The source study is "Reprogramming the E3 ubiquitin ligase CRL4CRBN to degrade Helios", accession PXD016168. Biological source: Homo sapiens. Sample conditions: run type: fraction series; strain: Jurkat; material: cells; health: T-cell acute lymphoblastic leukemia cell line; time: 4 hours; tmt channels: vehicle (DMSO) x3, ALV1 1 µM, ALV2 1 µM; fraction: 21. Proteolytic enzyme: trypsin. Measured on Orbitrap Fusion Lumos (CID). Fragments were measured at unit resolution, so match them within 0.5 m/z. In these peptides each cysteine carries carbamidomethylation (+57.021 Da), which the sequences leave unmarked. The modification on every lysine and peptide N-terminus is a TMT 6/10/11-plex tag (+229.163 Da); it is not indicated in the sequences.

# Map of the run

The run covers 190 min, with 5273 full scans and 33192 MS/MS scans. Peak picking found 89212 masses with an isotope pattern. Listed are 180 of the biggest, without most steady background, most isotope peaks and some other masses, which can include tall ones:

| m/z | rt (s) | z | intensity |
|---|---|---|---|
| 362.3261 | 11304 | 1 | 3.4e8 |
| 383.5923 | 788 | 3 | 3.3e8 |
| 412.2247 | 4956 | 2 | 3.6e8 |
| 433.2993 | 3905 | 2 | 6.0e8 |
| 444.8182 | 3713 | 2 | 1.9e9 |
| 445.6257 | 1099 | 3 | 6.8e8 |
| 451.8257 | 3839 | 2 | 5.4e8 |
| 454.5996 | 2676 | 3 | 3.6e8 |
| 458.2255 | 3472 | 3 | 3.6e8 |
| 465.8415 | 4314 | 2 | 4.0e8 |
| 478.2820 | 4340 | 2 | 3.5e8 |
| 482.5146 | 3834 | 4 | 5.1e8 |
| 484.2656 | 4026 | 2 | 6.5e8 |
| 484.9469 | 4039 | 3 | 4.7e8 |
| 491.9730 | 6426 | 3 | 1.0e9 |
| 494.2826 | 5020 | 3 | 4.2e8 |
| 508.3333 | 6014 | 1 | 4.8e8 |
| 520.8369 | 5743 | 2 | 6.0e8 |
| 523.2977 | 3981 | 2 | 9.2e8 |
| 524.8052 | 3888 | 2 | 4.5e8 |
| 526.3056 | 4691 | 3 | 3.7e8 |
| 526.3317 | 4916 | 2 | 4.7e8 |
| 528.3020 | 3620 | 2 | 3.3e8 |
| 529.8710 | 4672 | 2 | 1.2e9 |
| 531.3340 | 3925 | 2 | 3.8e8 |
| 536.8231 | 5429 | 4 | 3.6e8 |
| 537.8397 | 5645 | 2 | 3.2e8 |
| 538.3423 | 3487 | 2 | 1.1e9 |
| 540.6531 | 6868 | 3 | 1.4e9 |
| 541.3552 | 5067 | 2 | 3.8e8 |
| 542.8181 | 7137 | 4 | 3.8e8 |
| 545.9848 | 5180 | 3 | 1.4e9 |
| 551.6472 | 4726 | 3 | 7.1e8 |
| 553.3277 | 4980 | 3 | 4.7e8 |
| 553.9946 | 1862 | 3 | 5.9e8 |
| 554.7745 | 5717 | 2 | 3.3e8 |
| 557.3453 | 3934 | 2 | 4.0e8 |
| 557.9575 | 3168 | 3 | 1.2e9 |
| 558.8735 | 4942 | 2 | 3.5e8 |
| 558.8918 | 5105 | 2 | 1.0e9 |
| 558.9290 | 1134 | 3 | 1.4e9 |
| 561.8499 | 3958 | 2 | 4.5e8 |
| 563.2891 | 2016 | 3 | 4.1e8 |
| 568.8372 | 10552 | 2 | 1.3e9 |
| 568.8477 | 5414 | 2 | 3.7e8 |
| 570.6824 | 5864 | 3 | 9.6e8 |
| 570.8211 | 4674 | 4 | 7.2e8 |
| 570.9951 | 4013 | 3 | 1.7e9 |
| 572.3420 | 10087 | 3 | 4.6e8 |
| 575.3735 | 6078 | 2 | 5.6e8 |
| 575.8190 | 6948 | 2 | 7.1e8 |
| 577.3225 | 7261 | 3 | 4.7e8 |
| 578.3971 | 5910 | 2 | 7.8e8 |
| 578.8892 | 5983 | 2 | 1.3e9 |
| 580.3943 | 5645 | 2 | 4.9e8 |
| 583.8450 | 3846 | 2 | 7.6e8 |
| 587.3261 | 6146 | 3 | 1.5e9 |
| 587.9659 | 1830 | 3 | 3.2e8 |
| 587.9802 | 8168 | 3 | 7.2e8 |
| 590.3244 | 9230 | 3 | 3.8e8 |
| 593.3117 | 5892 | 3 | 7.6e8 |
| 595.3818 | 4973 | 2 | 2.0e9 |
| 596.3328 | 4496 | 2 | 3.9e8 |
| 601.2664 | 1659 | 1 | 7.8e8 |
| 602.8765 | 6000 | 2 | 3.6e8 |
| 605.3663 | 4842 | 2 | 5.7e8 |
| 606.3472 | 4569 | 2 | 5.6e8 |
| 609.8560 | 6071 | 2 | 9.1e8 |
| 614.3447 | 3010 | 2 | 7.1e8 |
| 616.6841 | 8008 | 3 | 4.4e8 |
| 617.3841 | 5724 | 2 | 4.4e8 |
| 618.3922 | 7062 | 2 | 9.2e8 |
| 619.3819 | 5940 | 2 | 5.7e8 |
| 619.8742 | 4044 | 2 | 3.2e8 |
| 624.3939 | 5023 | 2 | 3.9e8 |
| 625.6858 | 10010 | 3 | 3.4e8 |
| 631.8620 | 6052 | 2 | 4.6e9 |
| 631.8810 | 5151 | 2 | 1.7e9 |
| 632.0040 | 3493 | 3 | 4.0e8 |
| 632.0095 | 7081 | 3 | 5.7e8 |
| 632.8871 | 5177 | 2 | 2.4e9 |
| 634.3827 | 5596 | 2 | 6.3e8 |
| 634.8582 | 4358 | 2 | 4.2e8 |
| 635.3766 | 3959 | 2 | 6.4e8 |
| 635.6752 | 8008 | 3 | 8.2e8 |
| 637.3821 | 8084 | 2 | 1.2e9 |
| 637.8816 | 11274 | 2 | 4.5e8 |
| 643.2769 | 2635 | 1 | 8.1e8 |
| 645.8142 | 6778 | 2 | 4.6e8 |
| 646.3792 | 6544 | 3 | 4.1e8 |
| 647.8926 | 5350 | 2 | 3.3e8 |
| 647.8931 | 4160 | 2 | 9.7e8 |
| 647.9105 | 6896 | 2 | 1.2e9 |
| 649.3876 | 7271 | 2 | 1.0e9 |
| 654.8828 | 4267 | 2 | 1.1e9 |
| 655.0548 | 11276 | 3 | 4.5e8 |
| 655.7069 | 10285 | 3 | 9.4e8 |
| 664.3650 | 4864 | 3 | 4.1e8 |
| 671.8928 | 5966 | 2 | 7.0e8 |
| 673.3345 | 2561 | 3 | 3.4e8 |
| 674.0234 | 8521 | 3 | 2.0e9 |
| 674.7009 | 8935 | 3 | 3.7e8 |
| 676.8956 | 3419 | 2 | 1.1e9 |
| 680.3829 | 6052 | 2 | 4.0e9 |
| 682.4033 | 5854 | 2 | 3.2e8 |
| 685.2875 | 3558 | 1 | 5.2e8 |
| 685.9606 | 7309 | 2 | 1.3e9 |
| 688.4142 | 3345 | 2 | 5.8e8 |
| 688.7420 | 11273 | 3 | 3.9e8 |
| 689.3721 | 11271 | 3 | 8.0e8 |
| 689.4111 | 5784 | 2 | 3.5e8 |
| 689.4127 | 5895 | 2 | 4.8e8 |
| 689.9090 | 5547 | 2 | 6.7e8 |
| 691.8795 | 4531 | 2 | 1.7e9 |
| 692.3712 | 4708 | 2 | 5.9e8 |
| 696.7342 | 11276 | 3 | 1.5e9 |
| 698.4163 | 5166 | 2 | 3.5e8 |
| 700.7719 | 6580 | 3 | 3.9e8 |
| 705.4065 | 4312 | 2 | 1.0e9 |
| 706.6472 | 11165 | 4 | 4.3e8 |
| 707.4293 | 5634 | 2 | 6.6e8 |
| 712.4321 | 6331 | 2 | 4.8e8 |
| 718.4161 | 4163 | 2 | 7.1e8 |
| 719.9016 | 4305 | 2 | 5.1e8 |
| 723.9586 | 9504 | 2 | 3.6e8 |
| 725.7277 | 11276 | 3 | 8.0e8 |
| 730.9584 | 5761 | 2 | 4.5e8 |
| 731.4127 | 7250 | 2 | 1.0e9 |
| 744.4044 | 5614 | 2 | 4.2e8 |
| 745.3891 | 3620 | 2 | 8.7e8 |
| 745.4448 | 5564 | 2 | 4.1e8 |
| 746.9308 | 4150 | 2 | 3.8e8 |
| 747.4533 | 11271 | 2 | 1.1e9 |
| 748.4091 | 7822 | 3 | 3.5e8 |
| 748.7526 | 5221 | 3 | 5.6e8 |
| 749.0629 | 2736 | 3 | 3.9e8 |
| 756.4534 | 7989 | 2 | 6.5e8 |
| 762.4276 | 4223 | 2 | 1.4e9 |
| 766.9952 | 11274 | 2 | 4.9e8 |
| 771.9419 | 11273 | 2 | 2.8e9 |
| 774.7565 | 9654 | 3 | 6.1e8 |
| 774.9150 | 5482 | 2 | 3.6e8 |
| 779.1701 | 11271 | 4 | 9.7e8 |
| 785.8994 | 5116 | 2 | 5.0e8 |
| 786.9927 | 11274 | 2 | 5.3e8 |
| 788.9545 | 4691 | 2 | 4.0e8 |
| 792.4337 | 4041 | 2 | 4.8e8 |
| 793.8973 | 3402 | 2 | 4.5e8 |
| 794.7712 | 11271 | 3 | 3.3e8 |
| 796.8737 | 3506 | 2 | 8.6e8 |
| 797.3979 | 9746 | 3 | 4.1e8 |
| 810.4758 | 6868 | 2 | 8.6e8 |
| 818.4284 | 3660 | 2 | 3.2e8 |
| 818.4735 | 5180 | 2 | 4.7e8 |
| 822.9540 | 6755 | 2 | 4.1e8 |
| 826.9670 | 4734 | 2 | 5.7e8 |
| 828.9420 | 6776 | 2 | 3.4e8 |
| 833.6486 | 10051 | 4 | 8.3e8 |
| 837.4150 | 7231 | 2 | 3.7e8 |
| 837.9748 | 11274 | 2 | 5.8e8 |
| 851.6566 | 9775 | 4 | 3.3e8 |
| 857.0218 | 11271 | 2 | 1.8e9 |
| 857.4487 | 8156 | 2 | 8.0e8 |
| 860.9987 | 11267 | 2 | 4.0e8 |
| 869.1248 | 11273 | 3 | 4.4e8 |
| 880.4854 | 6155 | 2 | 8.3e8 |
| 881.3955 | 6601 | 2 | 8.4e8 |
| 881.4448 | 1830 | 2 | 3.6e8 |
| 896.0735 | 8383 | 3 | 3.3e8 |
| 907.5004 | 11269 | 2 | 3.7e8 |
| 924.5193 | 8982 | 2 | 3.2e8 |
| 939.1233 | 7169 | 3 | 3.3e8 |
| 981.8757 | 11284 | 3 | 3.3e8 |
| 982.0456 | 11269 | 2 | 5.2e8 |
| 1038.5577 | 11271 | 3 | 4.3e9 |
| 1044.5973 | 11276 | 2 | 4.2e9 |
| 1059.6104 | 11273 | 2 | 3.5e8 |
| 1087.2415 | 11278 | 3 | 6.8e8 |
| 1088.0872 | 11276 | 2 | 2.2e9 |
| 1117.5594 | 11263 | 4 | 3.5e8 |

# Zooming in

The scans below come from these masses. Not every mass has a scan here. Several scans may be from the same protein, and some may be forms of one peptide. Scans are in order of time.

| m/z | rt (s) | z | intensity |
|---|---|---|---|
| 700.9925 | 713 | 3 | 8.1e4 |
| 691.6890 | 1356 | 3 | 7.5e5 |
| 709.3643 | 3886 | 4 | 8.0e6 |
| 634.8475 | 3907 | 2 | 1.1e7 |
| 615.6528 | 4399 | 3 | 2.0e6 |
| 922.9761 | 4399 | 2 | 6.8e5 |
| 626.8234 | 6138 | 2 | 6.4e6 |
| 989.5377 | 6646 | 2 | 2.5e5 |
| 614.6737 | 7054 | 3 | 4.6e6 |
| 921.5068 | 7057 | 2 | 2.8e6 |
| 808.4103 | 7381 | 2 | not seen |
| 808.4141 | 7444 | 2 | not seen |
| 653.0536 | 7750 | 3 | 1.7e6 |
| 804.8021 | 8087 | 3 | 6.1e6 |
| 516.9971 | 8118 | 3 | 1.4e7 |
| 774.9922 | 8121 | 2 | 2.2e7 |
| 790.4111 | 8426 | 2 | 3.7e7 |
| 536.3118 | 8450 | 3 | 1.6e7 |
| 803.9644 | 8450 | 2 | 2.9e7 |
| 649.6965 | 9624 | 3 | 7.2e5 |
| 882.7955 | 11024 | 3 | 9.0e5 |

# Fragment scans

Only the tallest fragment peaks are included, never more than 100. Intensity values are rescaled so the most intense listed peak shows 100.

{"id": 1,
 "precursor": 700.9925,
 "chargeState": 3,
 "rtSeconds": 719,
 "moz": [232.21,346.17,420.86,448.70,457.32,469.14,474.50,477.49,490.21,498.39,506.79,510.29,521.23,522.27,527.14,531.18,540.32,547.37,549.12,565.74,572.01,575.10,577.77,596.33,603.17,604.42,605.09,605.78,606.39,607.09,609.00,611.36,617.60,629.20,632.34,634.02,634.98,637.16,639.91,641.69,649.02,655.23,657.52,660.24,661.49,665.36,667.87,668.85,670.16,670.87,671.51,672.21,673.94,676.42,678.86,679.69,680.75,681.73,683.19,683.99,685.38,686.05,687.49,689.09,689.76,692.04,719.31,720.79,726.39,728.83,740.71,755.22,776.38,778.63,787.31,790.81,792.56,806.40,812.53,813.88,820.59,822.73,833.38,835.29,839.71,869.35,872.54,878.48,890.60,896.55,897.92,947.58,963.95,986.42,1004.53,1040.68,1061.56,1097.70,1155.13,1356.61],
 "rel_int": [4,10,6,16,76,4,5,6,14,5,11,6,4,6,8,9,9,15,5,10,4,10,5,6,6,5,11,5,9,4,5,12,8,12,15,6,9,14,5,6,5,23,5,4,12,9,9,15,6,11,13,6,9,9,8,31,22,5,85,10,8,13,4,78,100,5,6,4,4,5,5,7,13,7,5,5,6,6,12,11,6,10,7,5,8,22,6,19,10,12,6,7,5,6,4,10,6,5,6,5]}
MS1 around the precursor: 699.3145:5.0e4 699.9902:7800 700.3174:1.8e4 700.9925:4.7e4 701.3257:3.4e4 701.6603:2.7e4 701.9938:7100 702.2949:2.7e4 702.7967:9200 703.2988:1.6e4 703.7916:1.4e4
Annotated peaks: no ion series assigned
Potential peptides: not identified

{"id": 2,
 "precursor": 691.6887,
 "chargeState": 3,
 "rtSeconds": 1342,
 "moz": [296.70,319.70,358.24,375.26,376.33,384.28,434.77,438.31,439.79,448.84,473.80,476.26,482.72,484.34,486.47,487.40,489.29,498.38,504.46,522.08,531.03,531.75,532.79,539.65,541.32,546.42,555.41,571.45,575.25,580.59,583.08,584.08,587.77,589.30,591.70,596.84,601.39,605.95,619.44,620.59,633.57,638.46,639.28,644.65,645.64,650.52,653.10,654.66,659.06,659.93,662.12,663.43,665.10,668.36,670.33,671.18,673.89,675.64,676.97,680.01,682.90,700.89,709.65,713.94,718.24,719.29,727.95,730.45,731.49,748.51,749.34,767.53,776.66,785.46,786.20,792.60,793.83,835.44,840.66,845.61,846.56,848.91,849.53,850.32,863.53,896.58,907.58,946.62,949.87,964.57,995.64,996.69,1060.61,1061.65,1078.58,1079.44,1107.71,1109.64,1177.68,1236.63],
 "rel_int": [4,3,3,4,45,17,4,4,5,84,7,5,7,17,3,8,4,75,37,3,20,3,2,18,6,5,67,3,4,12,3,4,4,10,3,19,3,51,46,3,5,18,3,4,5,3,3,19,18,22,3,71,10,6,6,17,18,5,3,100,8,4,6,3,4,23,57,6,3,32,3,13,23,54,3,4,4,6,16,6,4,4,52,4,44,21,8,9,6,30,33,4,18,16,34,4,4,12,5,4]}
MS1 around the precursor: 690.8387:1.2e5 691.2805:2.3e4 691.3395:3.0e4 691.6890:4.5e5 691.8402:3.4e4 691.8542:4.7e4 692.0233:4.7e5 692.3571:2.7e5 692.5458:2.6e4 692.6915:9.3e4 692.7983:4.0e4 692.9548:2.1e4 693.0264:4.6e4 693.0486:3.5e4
Annotated peaks: 376.33 [y1], 504.46 [y2], 619.44 [y3], 748.51 [y4], 863.53 [y5], 964.57 [y6], 1078.58 [y7], 539.65 [y7++], 1177.68 [y8], 589.30 [y8++], 438.31 [b2], 638.46 [b4], 767.53 [b5], 384.28 [b5++], 896.58 [b6], 448.84 [b6++], 995.64 [b7], 498.38 [b7++], 1109.64 [b8], 555.41 [b8++], 605.95 [b9++], 663.43 [b10++], 727.95 [b11++], 785.46 [b12++], 849.53 [b13++], 487.40 [y2-NH3], 730.45 [y4-H2O], 946.62 [y6-H2O], 1060.61 [y7-H2O], 531.03 [y7-H2O++], 580.59 [y8-H2O++], 596.84 [b9-H2O++], 776.66 [b12-H2O++], 840.66 [b13-H2O++], 620.59 [y3 13C], 639.28 [b4 13C], 749.34 [y4 13C], 996.69 [b7 13C], 1079.44 [y7 13C]
Potential peptides:
1. AHTVEEVNTDEDQK (high)

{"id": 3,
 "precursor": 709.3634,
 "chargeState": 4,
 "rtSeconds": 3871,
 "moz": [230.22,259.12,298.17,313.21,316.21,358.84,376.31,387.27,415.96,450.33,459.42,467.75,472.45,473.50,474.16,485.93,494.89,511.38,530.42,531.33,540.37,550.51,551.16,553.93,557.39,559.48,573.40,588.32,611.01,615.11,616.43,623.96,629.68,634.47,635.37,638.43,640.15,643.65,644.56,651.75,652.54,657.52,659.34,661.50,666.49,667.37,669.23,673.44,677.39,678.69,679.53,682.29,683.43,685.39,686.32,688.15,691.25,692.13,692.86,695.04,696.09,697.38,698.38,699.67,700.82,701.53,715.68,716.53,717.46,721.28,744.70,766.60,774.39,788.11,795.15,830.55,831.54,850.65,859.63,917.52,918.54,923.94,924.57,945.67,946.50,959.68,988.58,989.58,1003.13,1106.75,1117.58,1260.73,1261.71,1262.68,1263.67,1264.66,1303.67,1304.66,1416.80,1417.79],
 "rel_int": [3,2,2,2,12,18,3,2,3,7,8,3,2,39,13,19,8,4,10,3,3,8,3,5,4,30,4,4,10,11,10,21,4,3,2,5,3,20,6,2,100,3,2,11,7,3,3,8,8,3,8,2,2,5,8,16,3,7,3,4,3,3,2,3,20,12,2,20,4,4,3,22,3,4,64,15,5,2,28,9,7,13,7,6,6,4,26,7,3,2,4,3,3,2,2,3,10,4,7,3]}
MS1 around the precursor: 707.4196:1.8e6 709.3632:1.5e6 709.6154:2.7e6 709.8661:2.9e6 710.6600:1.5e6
Annotated peaks: 376.31 [y1], 473.50 [y2], 1106.75 [y8], 553.93 [y8++], 661.50 [y10++], 766.60 [y12++], 795.15 [y13++], 859.63 [y14++], 923.94 [y15++], 616.43 [y15+++], 530.42 [b3], 830.55 [b5], 917.52 [b6], 459.42 [b6++], 988.58 [b7], 494.89 [b7++], 1117.58 [b8], 559.48 [b8++], 623.96 [b9++], 1303.67 [b10], 652.54 [b10++], 1416.80 [b11], 358.84 [y4++ or b4++], 716.53 [y4 or b4], 531.33 [b3 13C], 989.58 [b7 13C], 1304.66 [b10 13C], 1417.79 [b11 13C]
Potential peptides:
1. ATQWNSAEEGLPTNSTSDSRPK (high)

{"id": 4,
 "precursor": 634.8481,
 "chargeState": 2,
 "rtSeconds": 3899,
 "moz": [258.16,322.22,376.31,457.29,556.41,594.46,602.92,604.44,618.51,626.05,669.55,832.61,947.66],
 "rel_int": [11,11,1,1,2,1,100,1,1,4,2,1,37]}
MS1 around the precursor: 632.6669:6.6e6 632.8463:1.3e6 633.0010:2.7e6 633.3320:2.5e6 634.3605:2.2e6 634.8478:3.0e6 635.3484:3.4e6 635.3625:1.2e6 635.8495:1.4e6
Annotated peaks: 322.22 [y2], 556.41 [b3], 669.55 [b4], 832.61 [b5], 947.66 [b6], 626.05 [parent-H2O++]
Potential peptides:
1. NIVLYDM(ox)R (high)

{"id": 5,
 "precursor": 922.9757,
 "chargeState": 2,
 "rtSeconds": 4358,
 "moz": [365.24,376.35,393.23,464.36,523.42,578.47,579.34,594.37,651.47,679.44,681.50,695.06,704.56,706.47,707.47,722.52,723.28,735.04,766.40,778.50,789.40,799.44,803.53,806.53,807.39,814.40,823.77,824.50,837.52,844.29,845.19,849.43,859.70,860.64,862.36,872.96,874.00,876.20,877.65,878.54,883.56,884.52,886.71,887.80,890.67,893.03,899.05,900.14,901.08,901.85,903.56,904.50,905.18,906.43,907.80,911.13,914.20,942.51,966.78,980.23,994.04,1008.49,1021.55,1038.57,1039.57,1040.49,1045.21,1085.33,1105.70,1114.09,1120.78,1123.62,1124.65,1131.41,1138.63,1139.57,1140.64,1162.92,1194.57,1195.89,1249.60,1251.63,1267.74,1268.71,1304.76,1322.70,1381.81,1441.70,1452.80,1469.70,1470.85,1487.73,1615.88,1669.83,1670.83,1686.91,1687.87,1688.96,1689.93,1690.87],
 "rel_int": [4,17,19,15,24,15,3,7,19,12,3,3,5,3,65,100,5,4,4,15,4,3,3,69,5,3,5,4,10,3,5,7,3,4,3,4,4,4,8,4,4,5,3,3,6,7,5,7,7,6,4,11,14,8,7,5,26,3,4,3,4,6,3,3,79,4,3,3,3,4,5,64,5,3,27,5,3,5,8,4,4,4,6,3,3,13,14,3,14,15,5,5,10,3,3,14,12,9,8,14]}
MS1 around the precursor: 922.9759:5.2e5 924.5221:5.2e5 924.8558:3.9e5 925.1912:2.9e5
Annotated peaks: 376.35 [y1], 523.42 [y2], 594.37 [y3], 651.47 [y4], 722.52 [y5], 837.52 [y6], 1039.57 [y8], 1138.63 [y9], 1267.74 [y10], 1381.81 [y11], 1452.80 [y12], 393.23 [b1], 464.36 [b2], 578.47 [b3], 707.47 [b4], 806.53 [b5], 1008.49 [b7], 1123.62 [b8], 1194.57 [b9], 1251.63 [b10], 1322.70 [b11], 1469.70 [b12], 704.56 [y5-H2O], 1021.55 [y8-H2O], 789.40 [b5-NH3], 903.56 [b6-H2O], 904.50 [b6-NH3], 1304.76 [b11-H2O], 365.24 [a1], 679.44 [a4], 778.50 [a5], 914.20 [parent-H2O++], 579.34 [b3 13C], 807.39 [b5 13C], 1040.49 [y8 13C], 1124.65 [b8 13C], 1139.57 [y9 13C], 1268.71 [y10 13C], 1470.85 [b12 13C]
Potential peptides:
1. YANEVN(deam)SDAGAFK (high)

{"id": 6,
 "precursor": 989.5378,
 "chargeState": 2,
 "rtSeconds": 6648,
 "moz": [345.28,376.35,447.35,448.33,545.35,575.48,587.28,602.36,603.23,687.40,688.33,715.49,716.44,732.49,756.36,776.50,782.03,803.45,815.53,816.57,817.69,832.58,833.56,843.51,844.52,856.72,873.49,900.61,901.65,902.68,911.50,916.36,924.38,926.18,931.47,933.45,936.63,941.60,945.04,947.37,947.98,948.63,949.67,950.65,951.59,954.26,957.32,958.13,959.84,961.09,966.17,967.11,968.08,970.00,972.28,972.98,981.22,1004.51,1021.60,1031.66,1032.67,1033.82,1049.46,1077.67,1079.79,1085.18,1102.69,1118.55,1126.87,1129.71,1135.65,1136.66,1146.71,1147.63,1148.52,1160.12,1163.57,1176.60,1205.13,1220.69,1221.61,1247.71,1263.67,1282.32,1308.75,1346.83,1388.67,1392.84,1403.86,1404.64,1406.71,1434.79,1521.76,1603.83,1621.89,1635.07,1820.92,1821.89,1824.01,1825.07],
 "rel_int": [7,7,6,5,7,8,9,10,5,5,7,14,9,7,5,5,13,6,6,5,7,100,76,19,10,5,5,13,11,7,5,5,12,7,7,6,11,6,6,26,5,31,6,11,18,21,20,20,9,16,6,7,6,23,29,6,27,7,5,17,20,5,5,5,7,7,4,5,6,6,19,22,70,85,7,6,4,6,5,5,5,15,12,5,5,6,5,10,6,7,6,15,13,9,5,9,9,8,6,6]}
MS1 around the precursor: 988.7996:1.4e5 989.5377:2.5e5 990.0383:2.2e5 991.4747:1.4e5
Annotated peaks: 376.35 [y1], 447.35 [y2], 575.48 [y3], 832.58 [y6], 1135.65 [y9], 1263.67 [y10], 817.69 [y14++], 345.28 [b1], 545.35 [b3], 602.36 [b4], 715.49 [b5], 843.51 [b6], 900.61 [b7], 1031.66 [b8], 1146.71 [b9], 1403.86 [b12], 1129.71 [b9-NH3], 687.40 [a5], 603.23 [b4 13C], 844.52 [b6 13C]
Potential peptides:
1. DLSGLQGMN(deam)GSIQAK (high)

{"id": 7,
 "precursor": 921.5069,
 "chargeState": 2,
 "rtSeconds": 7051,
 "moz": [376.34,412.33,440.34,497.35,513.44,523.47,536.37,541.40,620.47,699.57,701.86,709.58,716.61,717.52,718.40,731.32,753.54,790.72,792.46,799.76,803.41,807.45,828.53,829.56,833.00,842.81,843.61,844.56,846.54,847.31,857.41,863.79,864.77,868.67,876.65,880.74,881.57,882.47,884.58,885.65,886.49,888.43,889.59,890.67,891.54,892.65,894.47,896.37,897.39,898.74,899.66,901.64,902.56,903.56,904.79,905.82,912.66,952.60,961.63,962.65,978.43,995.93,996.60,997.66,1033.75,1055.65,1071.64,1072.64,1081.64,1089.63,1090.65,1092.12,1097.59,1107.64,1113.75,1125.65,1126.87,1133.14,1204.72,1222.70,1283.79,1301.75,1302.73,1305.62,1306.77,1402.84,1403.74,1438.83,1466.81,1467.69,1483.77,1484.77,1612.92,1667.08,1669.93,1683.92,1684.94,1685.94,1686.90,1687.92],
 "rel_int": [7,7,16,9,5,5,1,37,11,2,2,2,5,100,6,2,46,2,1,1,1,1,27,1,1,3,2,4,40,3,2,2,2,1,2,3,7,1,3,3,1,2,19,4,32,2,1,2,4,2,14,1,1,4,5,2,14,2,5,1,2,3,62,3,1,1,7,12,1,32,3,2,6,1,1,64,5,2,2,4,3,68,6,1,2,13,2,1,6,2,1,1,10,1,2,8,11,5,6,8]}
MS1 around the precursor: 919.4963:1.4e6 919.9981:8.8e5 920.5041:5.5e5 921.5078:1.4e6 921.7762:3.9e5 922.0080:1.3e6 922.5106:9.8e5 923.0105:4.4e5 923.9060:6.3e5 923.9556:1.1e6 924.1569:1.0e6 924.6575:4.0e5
Annotated peaks: 376.34 [y1], 717.52 [y4], 846.54 [y5], 961.63 [y6], 1089.63 [y7], 1301.75 [y9], 1402.84 [y10], 440.34 [b2], 541.40 [b3], 753.54 [b5], 881.57 [b6], 996.60 [b7], 1125.65 [b8], 1222.70 [b9], 1466.81 [b11], 828.53 [y5-H2O], 1071.64 [y7-H2O], 1072.64 [y7-NH3], 1283.79 [y9-H2O], 412.33 [a2], 513.44 [a3], 1097.59 [a8], 620.47 [y3 or b4-H2O], 912.66 [parent-H2O++], 718.40 [y4 13C], 882.47 [b6 13C], 962.65 [y6 13C], 997.66 [b7 13C], 1090.65 [y7 13C], 1403.74 [y10 13C], 1467.69 [b11 13C]
Potential peptides:
1. PLTPDQDEPPFK (high)

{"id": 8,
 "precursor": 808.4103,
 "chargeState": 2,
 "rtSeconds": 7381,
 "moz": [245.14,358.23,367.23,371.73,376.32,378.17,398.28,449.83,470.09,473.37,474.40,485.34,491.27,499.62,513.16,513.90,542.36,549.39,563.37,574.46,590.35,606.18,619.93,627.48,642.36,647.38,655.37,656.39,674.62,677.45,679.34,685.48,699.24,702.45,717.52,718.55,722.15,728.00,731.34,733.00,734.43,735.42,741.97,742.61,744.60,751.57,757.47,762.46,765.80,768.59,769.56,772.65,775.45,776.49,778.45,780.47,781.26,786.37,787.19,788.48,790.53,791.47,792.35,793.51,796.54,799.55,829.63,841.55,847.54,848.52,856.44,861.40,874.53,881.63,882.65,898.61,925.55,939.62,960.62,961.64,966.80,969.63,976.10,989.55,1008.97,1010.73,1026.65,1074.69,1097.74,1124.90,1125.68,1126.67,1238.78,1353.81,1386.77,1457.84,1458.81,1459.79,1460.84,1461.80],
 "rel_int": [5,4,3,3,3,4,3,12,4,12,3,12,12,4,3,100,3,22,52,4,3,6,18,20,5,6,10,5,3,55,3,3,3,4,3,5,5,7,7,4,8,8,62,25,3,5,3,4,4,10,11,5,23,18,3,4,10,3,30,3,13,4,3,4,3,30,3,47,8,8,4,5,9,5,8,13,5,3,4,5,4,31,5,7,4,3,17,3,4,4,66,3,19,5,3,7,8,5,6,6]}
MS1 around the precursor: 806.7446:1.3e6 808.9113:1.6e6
Annotated peaks: 378.17 [y3], 491.27 [y4], 590.35 [y5], 647.38 [y6], 775.45 [y8], 874.53 [y9], 989.55 [y10], 367.23 [b1], 627.48 [b3], 742.61 [b4], 841.55 [b5], 898.61 [b6], 449.83 [b6++], 969.63 [b7], 485.34 [b7++], 1026.65 [b8], 513.90 [b8++], 1125.68 [b9], 563.37 [b9++], 1238.78 [b10], 619.93 [b10++], 1353.81 [b11], 677.45 [b11++], 741.97 [b12++], 245.14 [y2-H2O], 757.47 [y8-H2O], 856.44 [y9-H2O], 1097.74 [a9], 799.55 [parent-H2O++], 1126.67 [b9 13C]
Potential peptides:
1. HFIDVGAGVIDED (high)

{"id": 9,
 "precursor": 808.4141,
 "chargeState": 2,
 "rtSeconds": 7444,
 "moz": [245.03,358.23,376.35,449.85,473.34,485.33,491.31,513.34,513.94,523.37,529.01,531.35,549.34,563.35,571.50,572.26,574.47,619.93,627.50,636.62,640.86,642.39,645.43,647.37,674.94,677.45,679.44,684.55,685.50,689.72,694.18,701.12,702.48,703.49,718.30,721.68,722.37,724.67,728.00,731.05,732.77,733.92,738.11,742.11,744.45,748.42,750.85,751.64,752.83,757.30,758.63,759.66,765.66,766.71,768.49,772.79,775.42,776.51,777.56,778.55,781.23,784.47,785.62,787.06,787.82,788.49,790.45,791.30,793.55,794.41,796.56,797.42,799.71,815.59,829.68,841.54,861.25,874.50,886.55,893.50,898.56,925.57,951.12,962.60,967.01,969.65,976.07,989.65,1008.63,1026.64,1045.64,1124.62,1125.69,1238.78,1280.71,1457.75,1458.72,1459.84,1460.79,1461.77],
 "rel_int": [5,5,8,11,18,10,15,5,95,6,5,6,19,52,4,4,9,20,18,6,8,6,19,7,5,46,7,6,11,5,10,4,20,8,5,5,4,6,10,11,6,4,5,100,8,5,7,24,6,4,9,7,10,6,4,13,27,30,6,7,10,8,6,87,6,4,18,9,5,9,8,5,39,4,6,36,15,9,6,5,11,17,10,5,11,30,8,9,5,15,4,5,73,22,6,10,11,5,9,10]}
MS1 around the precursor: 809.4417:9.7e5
Same precursor as scan 8. Recurring here: that scan's b10++, b11++, b12++, y4, y6, y8, y9 and y10.
Annotated peaks: 491.31 [y4], 647.37 [y6], 718.30 [y7], 775.42 [y8], 874.50 [y9], 989.65 [y10], 627.50 [b3], 841.54 [b5], 898.56 [b6], 449.85 [b6++], 969.65 [b7], 485.33 [b7++], 1026.64 [b8], 513.94 [b8++], 1125.69 [b9], 563.35 [b9++], 1238.78 [b10], 619.93 [b10++], 677.45 [b11++], 742.11 [b12++], 473.34 [y4-H2O], 572.26 [y5-H2O], 1008.63 [b8-H2O], 799.71 [parent-H2O++]
Potential peptides:
1. HFIDVGAGVIDED (high)

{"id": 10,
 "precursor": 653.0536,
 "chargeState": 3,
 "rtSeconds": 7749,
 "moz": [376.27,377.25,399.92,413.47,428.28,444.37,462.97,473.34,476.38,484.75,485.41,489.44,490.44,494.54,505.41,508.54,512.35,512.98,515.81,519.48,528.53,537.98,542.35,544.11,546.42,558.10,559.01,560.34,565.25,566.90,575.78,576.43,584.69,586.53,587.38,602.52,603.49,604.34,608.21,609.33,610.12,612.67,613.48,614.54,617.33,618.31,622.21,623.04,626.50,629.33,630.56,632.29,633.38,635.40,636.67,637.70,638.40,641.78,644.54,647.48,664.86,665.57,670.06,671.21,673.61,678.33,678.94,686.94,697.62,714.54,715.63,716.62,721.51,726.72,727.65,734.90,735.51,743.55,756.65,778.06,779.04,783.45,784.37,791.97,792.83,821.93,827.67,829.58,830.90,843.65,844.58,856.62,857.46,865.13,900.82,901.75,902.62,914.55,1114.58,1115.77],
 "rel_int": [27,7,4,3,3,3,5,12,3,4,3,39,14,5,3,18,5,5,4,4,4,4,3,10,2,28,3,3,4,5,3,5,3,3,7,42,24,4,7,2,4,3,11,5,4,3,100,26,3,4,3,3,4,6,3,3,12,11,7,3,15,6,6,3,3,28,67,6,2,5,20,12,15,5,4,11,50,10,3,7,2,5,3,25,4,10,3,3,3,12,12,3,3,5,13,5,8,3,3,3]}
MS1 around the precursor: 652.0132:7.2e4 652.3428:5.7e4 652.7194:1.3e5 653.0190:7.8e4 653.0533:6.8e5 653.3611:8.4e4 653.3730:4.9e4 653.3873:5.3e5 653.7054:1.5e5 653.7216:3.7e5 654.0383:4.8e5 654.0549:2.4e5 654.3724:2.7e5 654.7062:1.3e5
Annotated peaks: 376.27 [y1], 489.44 [y2], 602.52 [y3], 715.63 [y4], 843.65 [y5], 476.38 [b2], 613.48 [b3], 508.54 [b7++], 1114.58 [b8], 558.10 [b8++], 622.21 [b9++], 678.33 [b10++], 734.90 [b11++], 490.44 [y2 13C], 614.54 [b3 13C], 716.62 [y4 13C]
Potential peptides:
1. FVHGQGCVQIILK (high)

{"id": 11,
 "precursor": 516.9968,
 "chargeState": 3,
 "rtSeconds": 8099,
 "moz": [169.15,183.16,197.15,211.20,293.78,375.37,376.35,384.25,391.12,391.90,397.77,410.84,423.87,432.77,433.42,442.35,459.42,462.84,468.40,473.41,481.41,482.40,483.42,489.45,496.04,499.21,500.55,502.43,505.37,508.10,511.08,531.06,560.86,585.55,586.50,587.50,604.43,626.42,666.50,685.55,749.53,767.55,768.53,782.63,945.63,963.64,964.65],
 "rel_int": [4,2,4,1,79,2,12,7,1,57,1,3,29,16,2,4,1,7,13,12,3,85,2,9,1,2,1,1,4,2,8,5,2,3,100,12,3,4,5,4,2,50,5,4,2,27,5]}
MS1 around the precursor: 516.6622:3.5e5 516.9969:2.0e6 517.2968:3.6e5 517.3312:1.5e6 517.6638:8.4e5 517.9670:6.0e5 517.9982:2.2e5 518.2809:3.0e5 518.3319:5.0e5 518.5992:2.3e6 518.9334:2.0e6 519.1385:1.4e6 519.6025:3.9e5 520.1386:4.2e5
Annotated peaks: 376.35 [y1], 489.45 [y2], 586.50 [y3], 293.78 [y3++], 685.55 [y4], 782.63 [y5], 391.90 [y5++], 442.35 [y6++], 666.50 [b4], 767.55 [b5], 384.25 [b5++], 432.77 [b6++], 963.64 [b7], 482.40 [b7++], 531.06 [b8++], 749.53 [b5-H2O], 375.37 [b5-H2O++], 423.87 [b6-H2O++], 945.63 [b7-H2O], 473.41 [b7-H2O++], 511.08 [parent-H2O+++], 768.53 [b5 13C], 964.65 [b7 13C]
Potential peptides:
1. EPPLTPVPLK (high)

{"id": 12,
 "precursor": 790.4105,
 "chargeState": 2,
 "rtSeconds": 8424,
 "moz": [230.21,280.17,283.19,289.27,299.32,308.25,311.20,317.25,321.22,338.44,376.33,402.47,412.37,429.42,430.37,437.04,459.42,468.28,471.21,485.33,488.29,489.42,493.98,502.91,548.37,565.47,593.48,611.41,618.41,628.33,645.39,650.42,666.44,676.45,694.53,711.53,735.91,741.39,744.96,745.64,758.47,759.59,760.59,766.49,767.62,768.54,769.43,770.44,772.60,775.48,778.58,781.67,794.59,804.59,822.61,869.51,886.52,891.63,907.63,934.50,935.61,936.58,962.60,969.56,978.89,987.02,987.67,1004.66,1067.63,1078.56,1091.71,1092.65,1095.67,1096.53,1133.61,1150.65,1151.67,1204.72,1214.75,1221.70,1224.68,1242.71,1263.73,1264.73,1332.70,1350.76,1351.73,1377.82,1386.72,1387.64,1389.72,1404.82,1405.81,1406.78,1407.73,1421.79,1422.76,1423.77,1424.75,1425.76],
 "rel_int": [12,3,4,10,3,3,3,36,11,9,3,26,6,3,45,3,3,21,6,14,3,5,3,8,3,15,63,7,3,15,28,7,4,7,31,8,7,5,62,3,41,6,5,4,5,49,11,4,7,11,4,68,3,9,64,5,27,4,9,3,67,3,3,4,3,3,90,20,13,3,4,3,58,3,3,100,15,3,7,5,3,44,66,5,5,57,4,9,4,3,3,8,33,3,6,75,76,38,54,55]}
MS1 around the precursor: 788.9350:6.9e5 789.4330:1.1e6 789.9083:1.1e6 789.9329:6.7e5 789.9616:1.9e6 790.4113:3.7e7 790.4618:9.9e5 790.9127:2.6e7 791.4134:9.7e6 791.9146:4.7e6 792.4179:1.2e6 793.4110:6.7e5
Annotated peaks: 338.44 [y2], 485.33 [y3], 645.39 [y4], 758.47 [y5], 886.52 [y6], 987.67 [y7], 1150.65 [y8], 1263.73 [y9], 317.25 [b1], 430.37 [b2], 593.48 [b3], 694.53 [b4], 822.61 [b5], 935.61 [b6], 1095.67 [b7], 1242.71 [b8], 1405.81 [b9], 321.22 [y2-NH3], 468.28 [y3-NH3], 628.33 [y4-NH3], 741.39 [y5-NH3], 869.51 [y6-NH3], 969.56 [y7-H2O], 1133.61 [y8-NH3], 412.37 [b2-H2O], 676.45 [b4-H2O], 804.59 [b5-H2O], 1078.56 [b7-NH3], 1224.68 [b8-H2O], 289.27 [a1], 402.47 [a2], 565.47 [a3], 666.44 [a4], 794.59 [a5], 907.63 [a6], 1067.63 [a7], 1214.75 [a8], 1377.82 [a9], 781.67 [parent-H2O++], 759.59 [y5 13C], 936.58 [b6 13C], 1096.53 [b7 13C], 1151.67 [y8 13C], 1264.73 [y9 13C], 1406.78 [b9 13C]
Potential peptides:
1. SLYTQLCFYR (high)

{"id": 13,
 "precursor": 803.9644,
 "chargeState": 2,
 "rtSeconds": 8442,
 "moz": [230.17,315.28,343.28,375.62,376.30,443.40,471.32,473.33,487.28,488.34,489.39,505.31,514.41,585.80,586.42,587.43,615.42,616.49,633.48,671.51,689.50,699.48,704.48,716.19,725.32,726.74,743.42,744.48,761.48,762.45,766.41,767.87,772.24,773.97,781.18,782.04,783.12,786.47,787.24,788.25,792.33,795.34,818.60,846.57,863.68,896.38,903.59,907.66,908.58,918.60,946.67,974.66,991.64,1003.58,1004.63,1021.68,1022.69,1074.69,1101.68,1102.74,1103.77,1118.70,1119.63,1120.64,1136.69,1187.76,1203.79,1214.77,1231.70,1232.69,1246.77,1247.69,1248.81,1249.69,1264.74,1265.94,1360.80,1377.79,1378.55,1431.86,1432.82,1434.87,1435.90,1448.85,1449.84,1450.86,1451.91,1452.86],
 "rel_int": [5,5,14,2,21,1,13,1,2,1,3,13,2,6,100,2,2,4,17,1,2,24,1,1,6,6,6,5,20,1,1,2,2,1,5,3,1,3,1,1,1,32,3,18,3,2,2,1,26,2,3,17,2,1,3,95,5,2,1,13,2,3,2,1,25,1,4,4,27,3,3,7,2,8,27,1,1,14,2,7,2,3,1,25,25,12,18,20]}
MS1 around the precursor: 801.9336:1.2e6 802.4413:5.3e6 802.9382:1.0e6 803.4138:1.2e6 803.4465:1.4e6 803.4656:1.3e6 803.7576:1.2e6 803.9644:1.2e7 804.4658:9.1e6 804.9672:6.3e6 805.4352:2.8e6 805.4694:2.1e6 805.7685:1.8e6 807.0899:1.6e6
Annotated peaks: 376.30 [y1], 505.31 [y2], 633.48 [y3], 761.48 [y4], 908.58 [y5], 1021.68 [y6], 1136.69 [y7], 1264.74 [y8], 343.28 [b1], 471.32 [b2], 586.42 [b3], 699.48 [b4], 846.57 [b5], 974.66 [b6], 1102.74 [b7], 1231.70 [b8], 615.42 [y3-H2O], 616.49 [y3-NH3], 743.42 [y4-H2O], 1004.63 [y6-NH3], 1118.70 [y7-H2O], 1246.77 [y8-H2O], 1247.69 [y8-NH3], 1214.77 [b8-NH3], 315.28 [a1], 818.60 [a5], 946.67 [a6], 1074.69 [a7], 1203.79 [a8], 795.34 [parent-H2O++], 587.43 [b3 13C], 762.45 [y4 13C], 1022.69 [y6 13C], 1103.77 [b7 13C], 1232.69 [b8 13C], 1248.81 [y8-NH3 13C]
Potential peptides:
1. LQDLFQQEK (high)

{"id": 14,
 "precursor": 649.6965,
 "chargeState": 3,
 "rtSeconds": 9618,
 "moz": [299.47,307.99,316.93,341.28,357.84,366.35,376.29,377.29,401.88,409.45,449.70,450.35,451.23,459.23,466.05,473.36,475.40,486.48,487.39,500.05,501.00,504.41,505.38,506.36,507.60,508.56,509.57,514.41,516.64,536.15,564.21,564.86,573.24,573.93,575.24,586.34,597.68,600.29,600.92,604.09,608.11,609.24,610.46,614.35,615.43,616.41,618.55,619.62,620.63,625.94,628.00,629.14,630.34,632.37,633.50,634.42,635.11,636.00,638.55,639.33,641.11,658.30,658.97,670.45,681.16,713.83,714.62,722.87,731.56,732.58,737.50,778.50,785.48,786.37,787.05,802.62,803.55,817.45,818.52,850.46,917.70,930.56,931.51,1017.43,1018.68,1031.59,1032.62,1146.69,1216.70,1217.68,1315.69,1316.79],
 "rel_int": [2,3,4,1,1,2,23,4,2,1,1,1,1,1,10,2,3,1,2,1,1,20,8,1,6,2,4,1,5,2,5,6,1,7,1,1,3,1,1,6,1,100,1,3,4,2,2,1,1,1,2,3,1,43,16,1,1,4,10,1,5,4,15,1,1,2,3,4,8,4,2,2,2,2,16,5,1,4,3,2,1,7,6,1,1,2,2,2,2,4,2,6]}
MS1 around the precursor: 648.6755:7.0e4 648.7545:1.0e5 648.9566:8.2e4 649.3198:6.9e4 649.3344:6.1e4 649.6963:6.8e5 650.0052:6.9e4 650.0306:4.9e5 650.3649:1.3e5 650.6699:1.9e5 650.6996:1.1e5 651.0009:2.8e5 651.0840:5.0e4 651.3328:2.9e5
Annotated peaks: 376.29 [y1], 504.41 [y2], 632.37 [y3], 316.93 [y3++], 731.56 [y4], 366.35 [y4++], 802.62 [y5], 509.57 [y7++], 817.45 [b4], 930.56 [b5], 466.05 [b5++], 1031.59 [b6], 609.24 [b8++], 1315.69 [b9], 487.39 [y2-NH3], 615.43 [y3-NH3], 638.55 [y9-H2O++], 377.29 [y1 13C], 505.38 [y2 13C], 616.41 [y3-NH3 13C], 633.50 [y3 13C], 732.58 [y4 13C], 803.55 [y5 13C]
Potential peptides:
1. YFNYITNAVQQK (high)

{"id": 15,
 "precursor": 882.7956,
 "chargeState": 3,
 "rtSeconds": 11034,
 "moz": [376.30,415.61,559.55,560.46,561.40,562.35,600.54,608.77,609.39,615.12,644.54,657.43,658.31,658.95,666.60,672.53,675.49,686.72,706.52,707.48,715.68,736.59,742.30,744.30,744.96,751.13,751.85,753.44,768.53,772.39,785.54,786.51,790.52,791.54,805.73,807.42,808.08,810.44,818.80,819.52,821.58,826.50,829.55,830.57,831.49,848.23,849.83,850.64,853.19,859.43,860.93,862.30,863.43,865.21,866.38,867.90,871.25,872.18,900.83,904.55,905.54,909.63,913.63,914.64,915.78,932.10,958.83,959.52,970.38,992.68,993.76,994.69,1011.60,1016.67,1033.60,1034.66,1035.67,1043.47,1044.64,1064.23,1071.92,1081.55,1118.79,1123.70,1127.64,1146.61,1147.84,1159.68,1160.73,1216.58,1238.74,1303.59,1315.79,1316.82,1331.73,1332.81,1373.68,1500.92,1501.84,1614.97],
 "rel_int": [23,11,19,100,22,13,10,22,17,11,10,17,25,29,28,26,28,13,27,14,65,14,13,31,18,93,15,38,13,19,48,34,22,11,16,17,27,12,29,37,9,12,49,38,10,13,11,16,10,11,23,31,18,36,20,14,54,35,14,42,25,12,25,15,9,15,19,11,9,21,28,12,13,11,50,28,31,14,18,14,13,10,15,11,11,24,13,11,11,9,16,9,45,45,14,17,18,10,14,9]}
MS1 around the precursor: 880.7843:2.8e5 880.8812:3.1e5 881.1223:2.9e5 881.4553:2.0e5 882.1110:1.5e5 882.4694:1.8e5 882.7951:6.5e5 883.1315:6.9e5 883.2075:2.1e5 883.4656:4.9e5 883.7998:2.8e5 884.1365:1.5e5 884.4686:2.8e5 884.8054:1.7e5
Annotated peaks: 376.30 [y1], 560.46 [y3], 675.49 [y4], 790.52 [y5], 904.55 [y6], 1033.60 [y7], 1146.61 [y8], 1331.73 [y11], 666.60 [y11++], 744.30 [y13++], 672.53 [b4], 785.54 [b5], 913.63 [b6], 1159.68 [b8], 1315.79 [b10], 715.68 [b12++], 1500.92 [b13], 751.13 [b13++], 644.54 [a4], 657.43 [y4-H2O or y11-H2O++], 1044.64 [b7 or y18++], 561.40 [y3 13C], 791.54 [y5 13C], 905.54 [y6 13C], 914.64 [b6 13C], 1034.66 [y7 13C], 1316.82 [b10 13C]
Potential peptides:
1. SELLIQMDGVGGALENDDPSK (high)

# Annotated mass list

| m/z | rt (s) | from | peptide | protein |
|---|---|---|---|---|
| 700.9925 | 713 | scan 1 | unassigned | - |
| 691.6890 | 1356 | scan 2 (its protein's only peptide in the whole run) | AHTVEEVNTDEDQK | TIPIN (rests on one peptide) |
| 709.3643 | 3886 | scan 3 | ATQWNSAEEGLPTNSTSDSRPK | PIKFYVE |
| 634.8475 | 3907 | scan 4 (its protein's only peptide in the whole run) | NIVLYDM(ox)R | DCAF13 (rests on one peptide) |
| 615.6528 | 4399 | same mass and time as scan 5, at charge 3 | YANEVN(deam)SDAGAFK | SRP68 |
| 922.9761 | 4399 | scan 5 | YANEVN(deam)SDAGAFK | SRP68 |
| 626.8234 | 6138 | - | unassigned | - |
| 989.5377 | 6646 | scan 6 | DLSGLQGMN(deam)GSIQAK | PIKFYVE |
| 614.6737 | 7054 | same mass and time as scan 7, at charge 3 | PLTPDQDEPPFK | PIKFYVE |
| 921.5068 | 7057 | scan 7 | PLTPDQDEPPFK | PIKFYVE |
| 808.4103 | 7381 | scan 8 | HFIDVGAGVIDED | DUT |
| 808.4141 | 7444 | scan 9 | HFIDVGAGVIDED | DUT |
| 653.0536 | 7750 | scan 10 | FVHGQGCVQIILK | PIKFYVE |
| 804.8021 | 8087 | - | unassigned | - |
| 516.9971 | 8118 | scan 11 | EPPLTPVPLK | POLA1 |
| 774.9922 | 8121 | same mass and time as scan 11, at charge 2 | EPPLTPVPLK | POLA1 |
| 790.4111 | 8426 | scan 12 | SLYTQLCFYR | POLA1 |
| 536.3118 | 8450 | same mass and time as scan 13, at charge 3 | LQDLFQQEK | PIKFYVE |
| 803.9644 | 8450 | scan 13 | LQDLFQQEK | PIKFYVE |
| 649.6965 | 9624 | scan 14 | YFNYITNAVQQK | PIKFYVE |
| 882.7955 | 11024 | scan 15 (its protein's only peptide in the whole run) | SELLIQMDGVGGALENDDPSK | KATNAL1 (rests on one peptide) |

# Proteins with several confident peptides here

- Scans 3, 6, 7, 10, 13 and 14: 6 peptides of 1-phosphatidylinositol 3-phosphate 5-kinase (PIKFYVE, Q9Y2I7). These scans cover residues 32-43, 1109-1123, 1285-1297, 1508-1516, 1690-1711 and 1894-1905 of its 2098 residues.
- Scans 11 and 12: 2 peptides of DNA polymerase alpha catalytic subunit (POLA1, P09884). These scans cover residues 215-224 and 1387-1396 of its 1462 residues.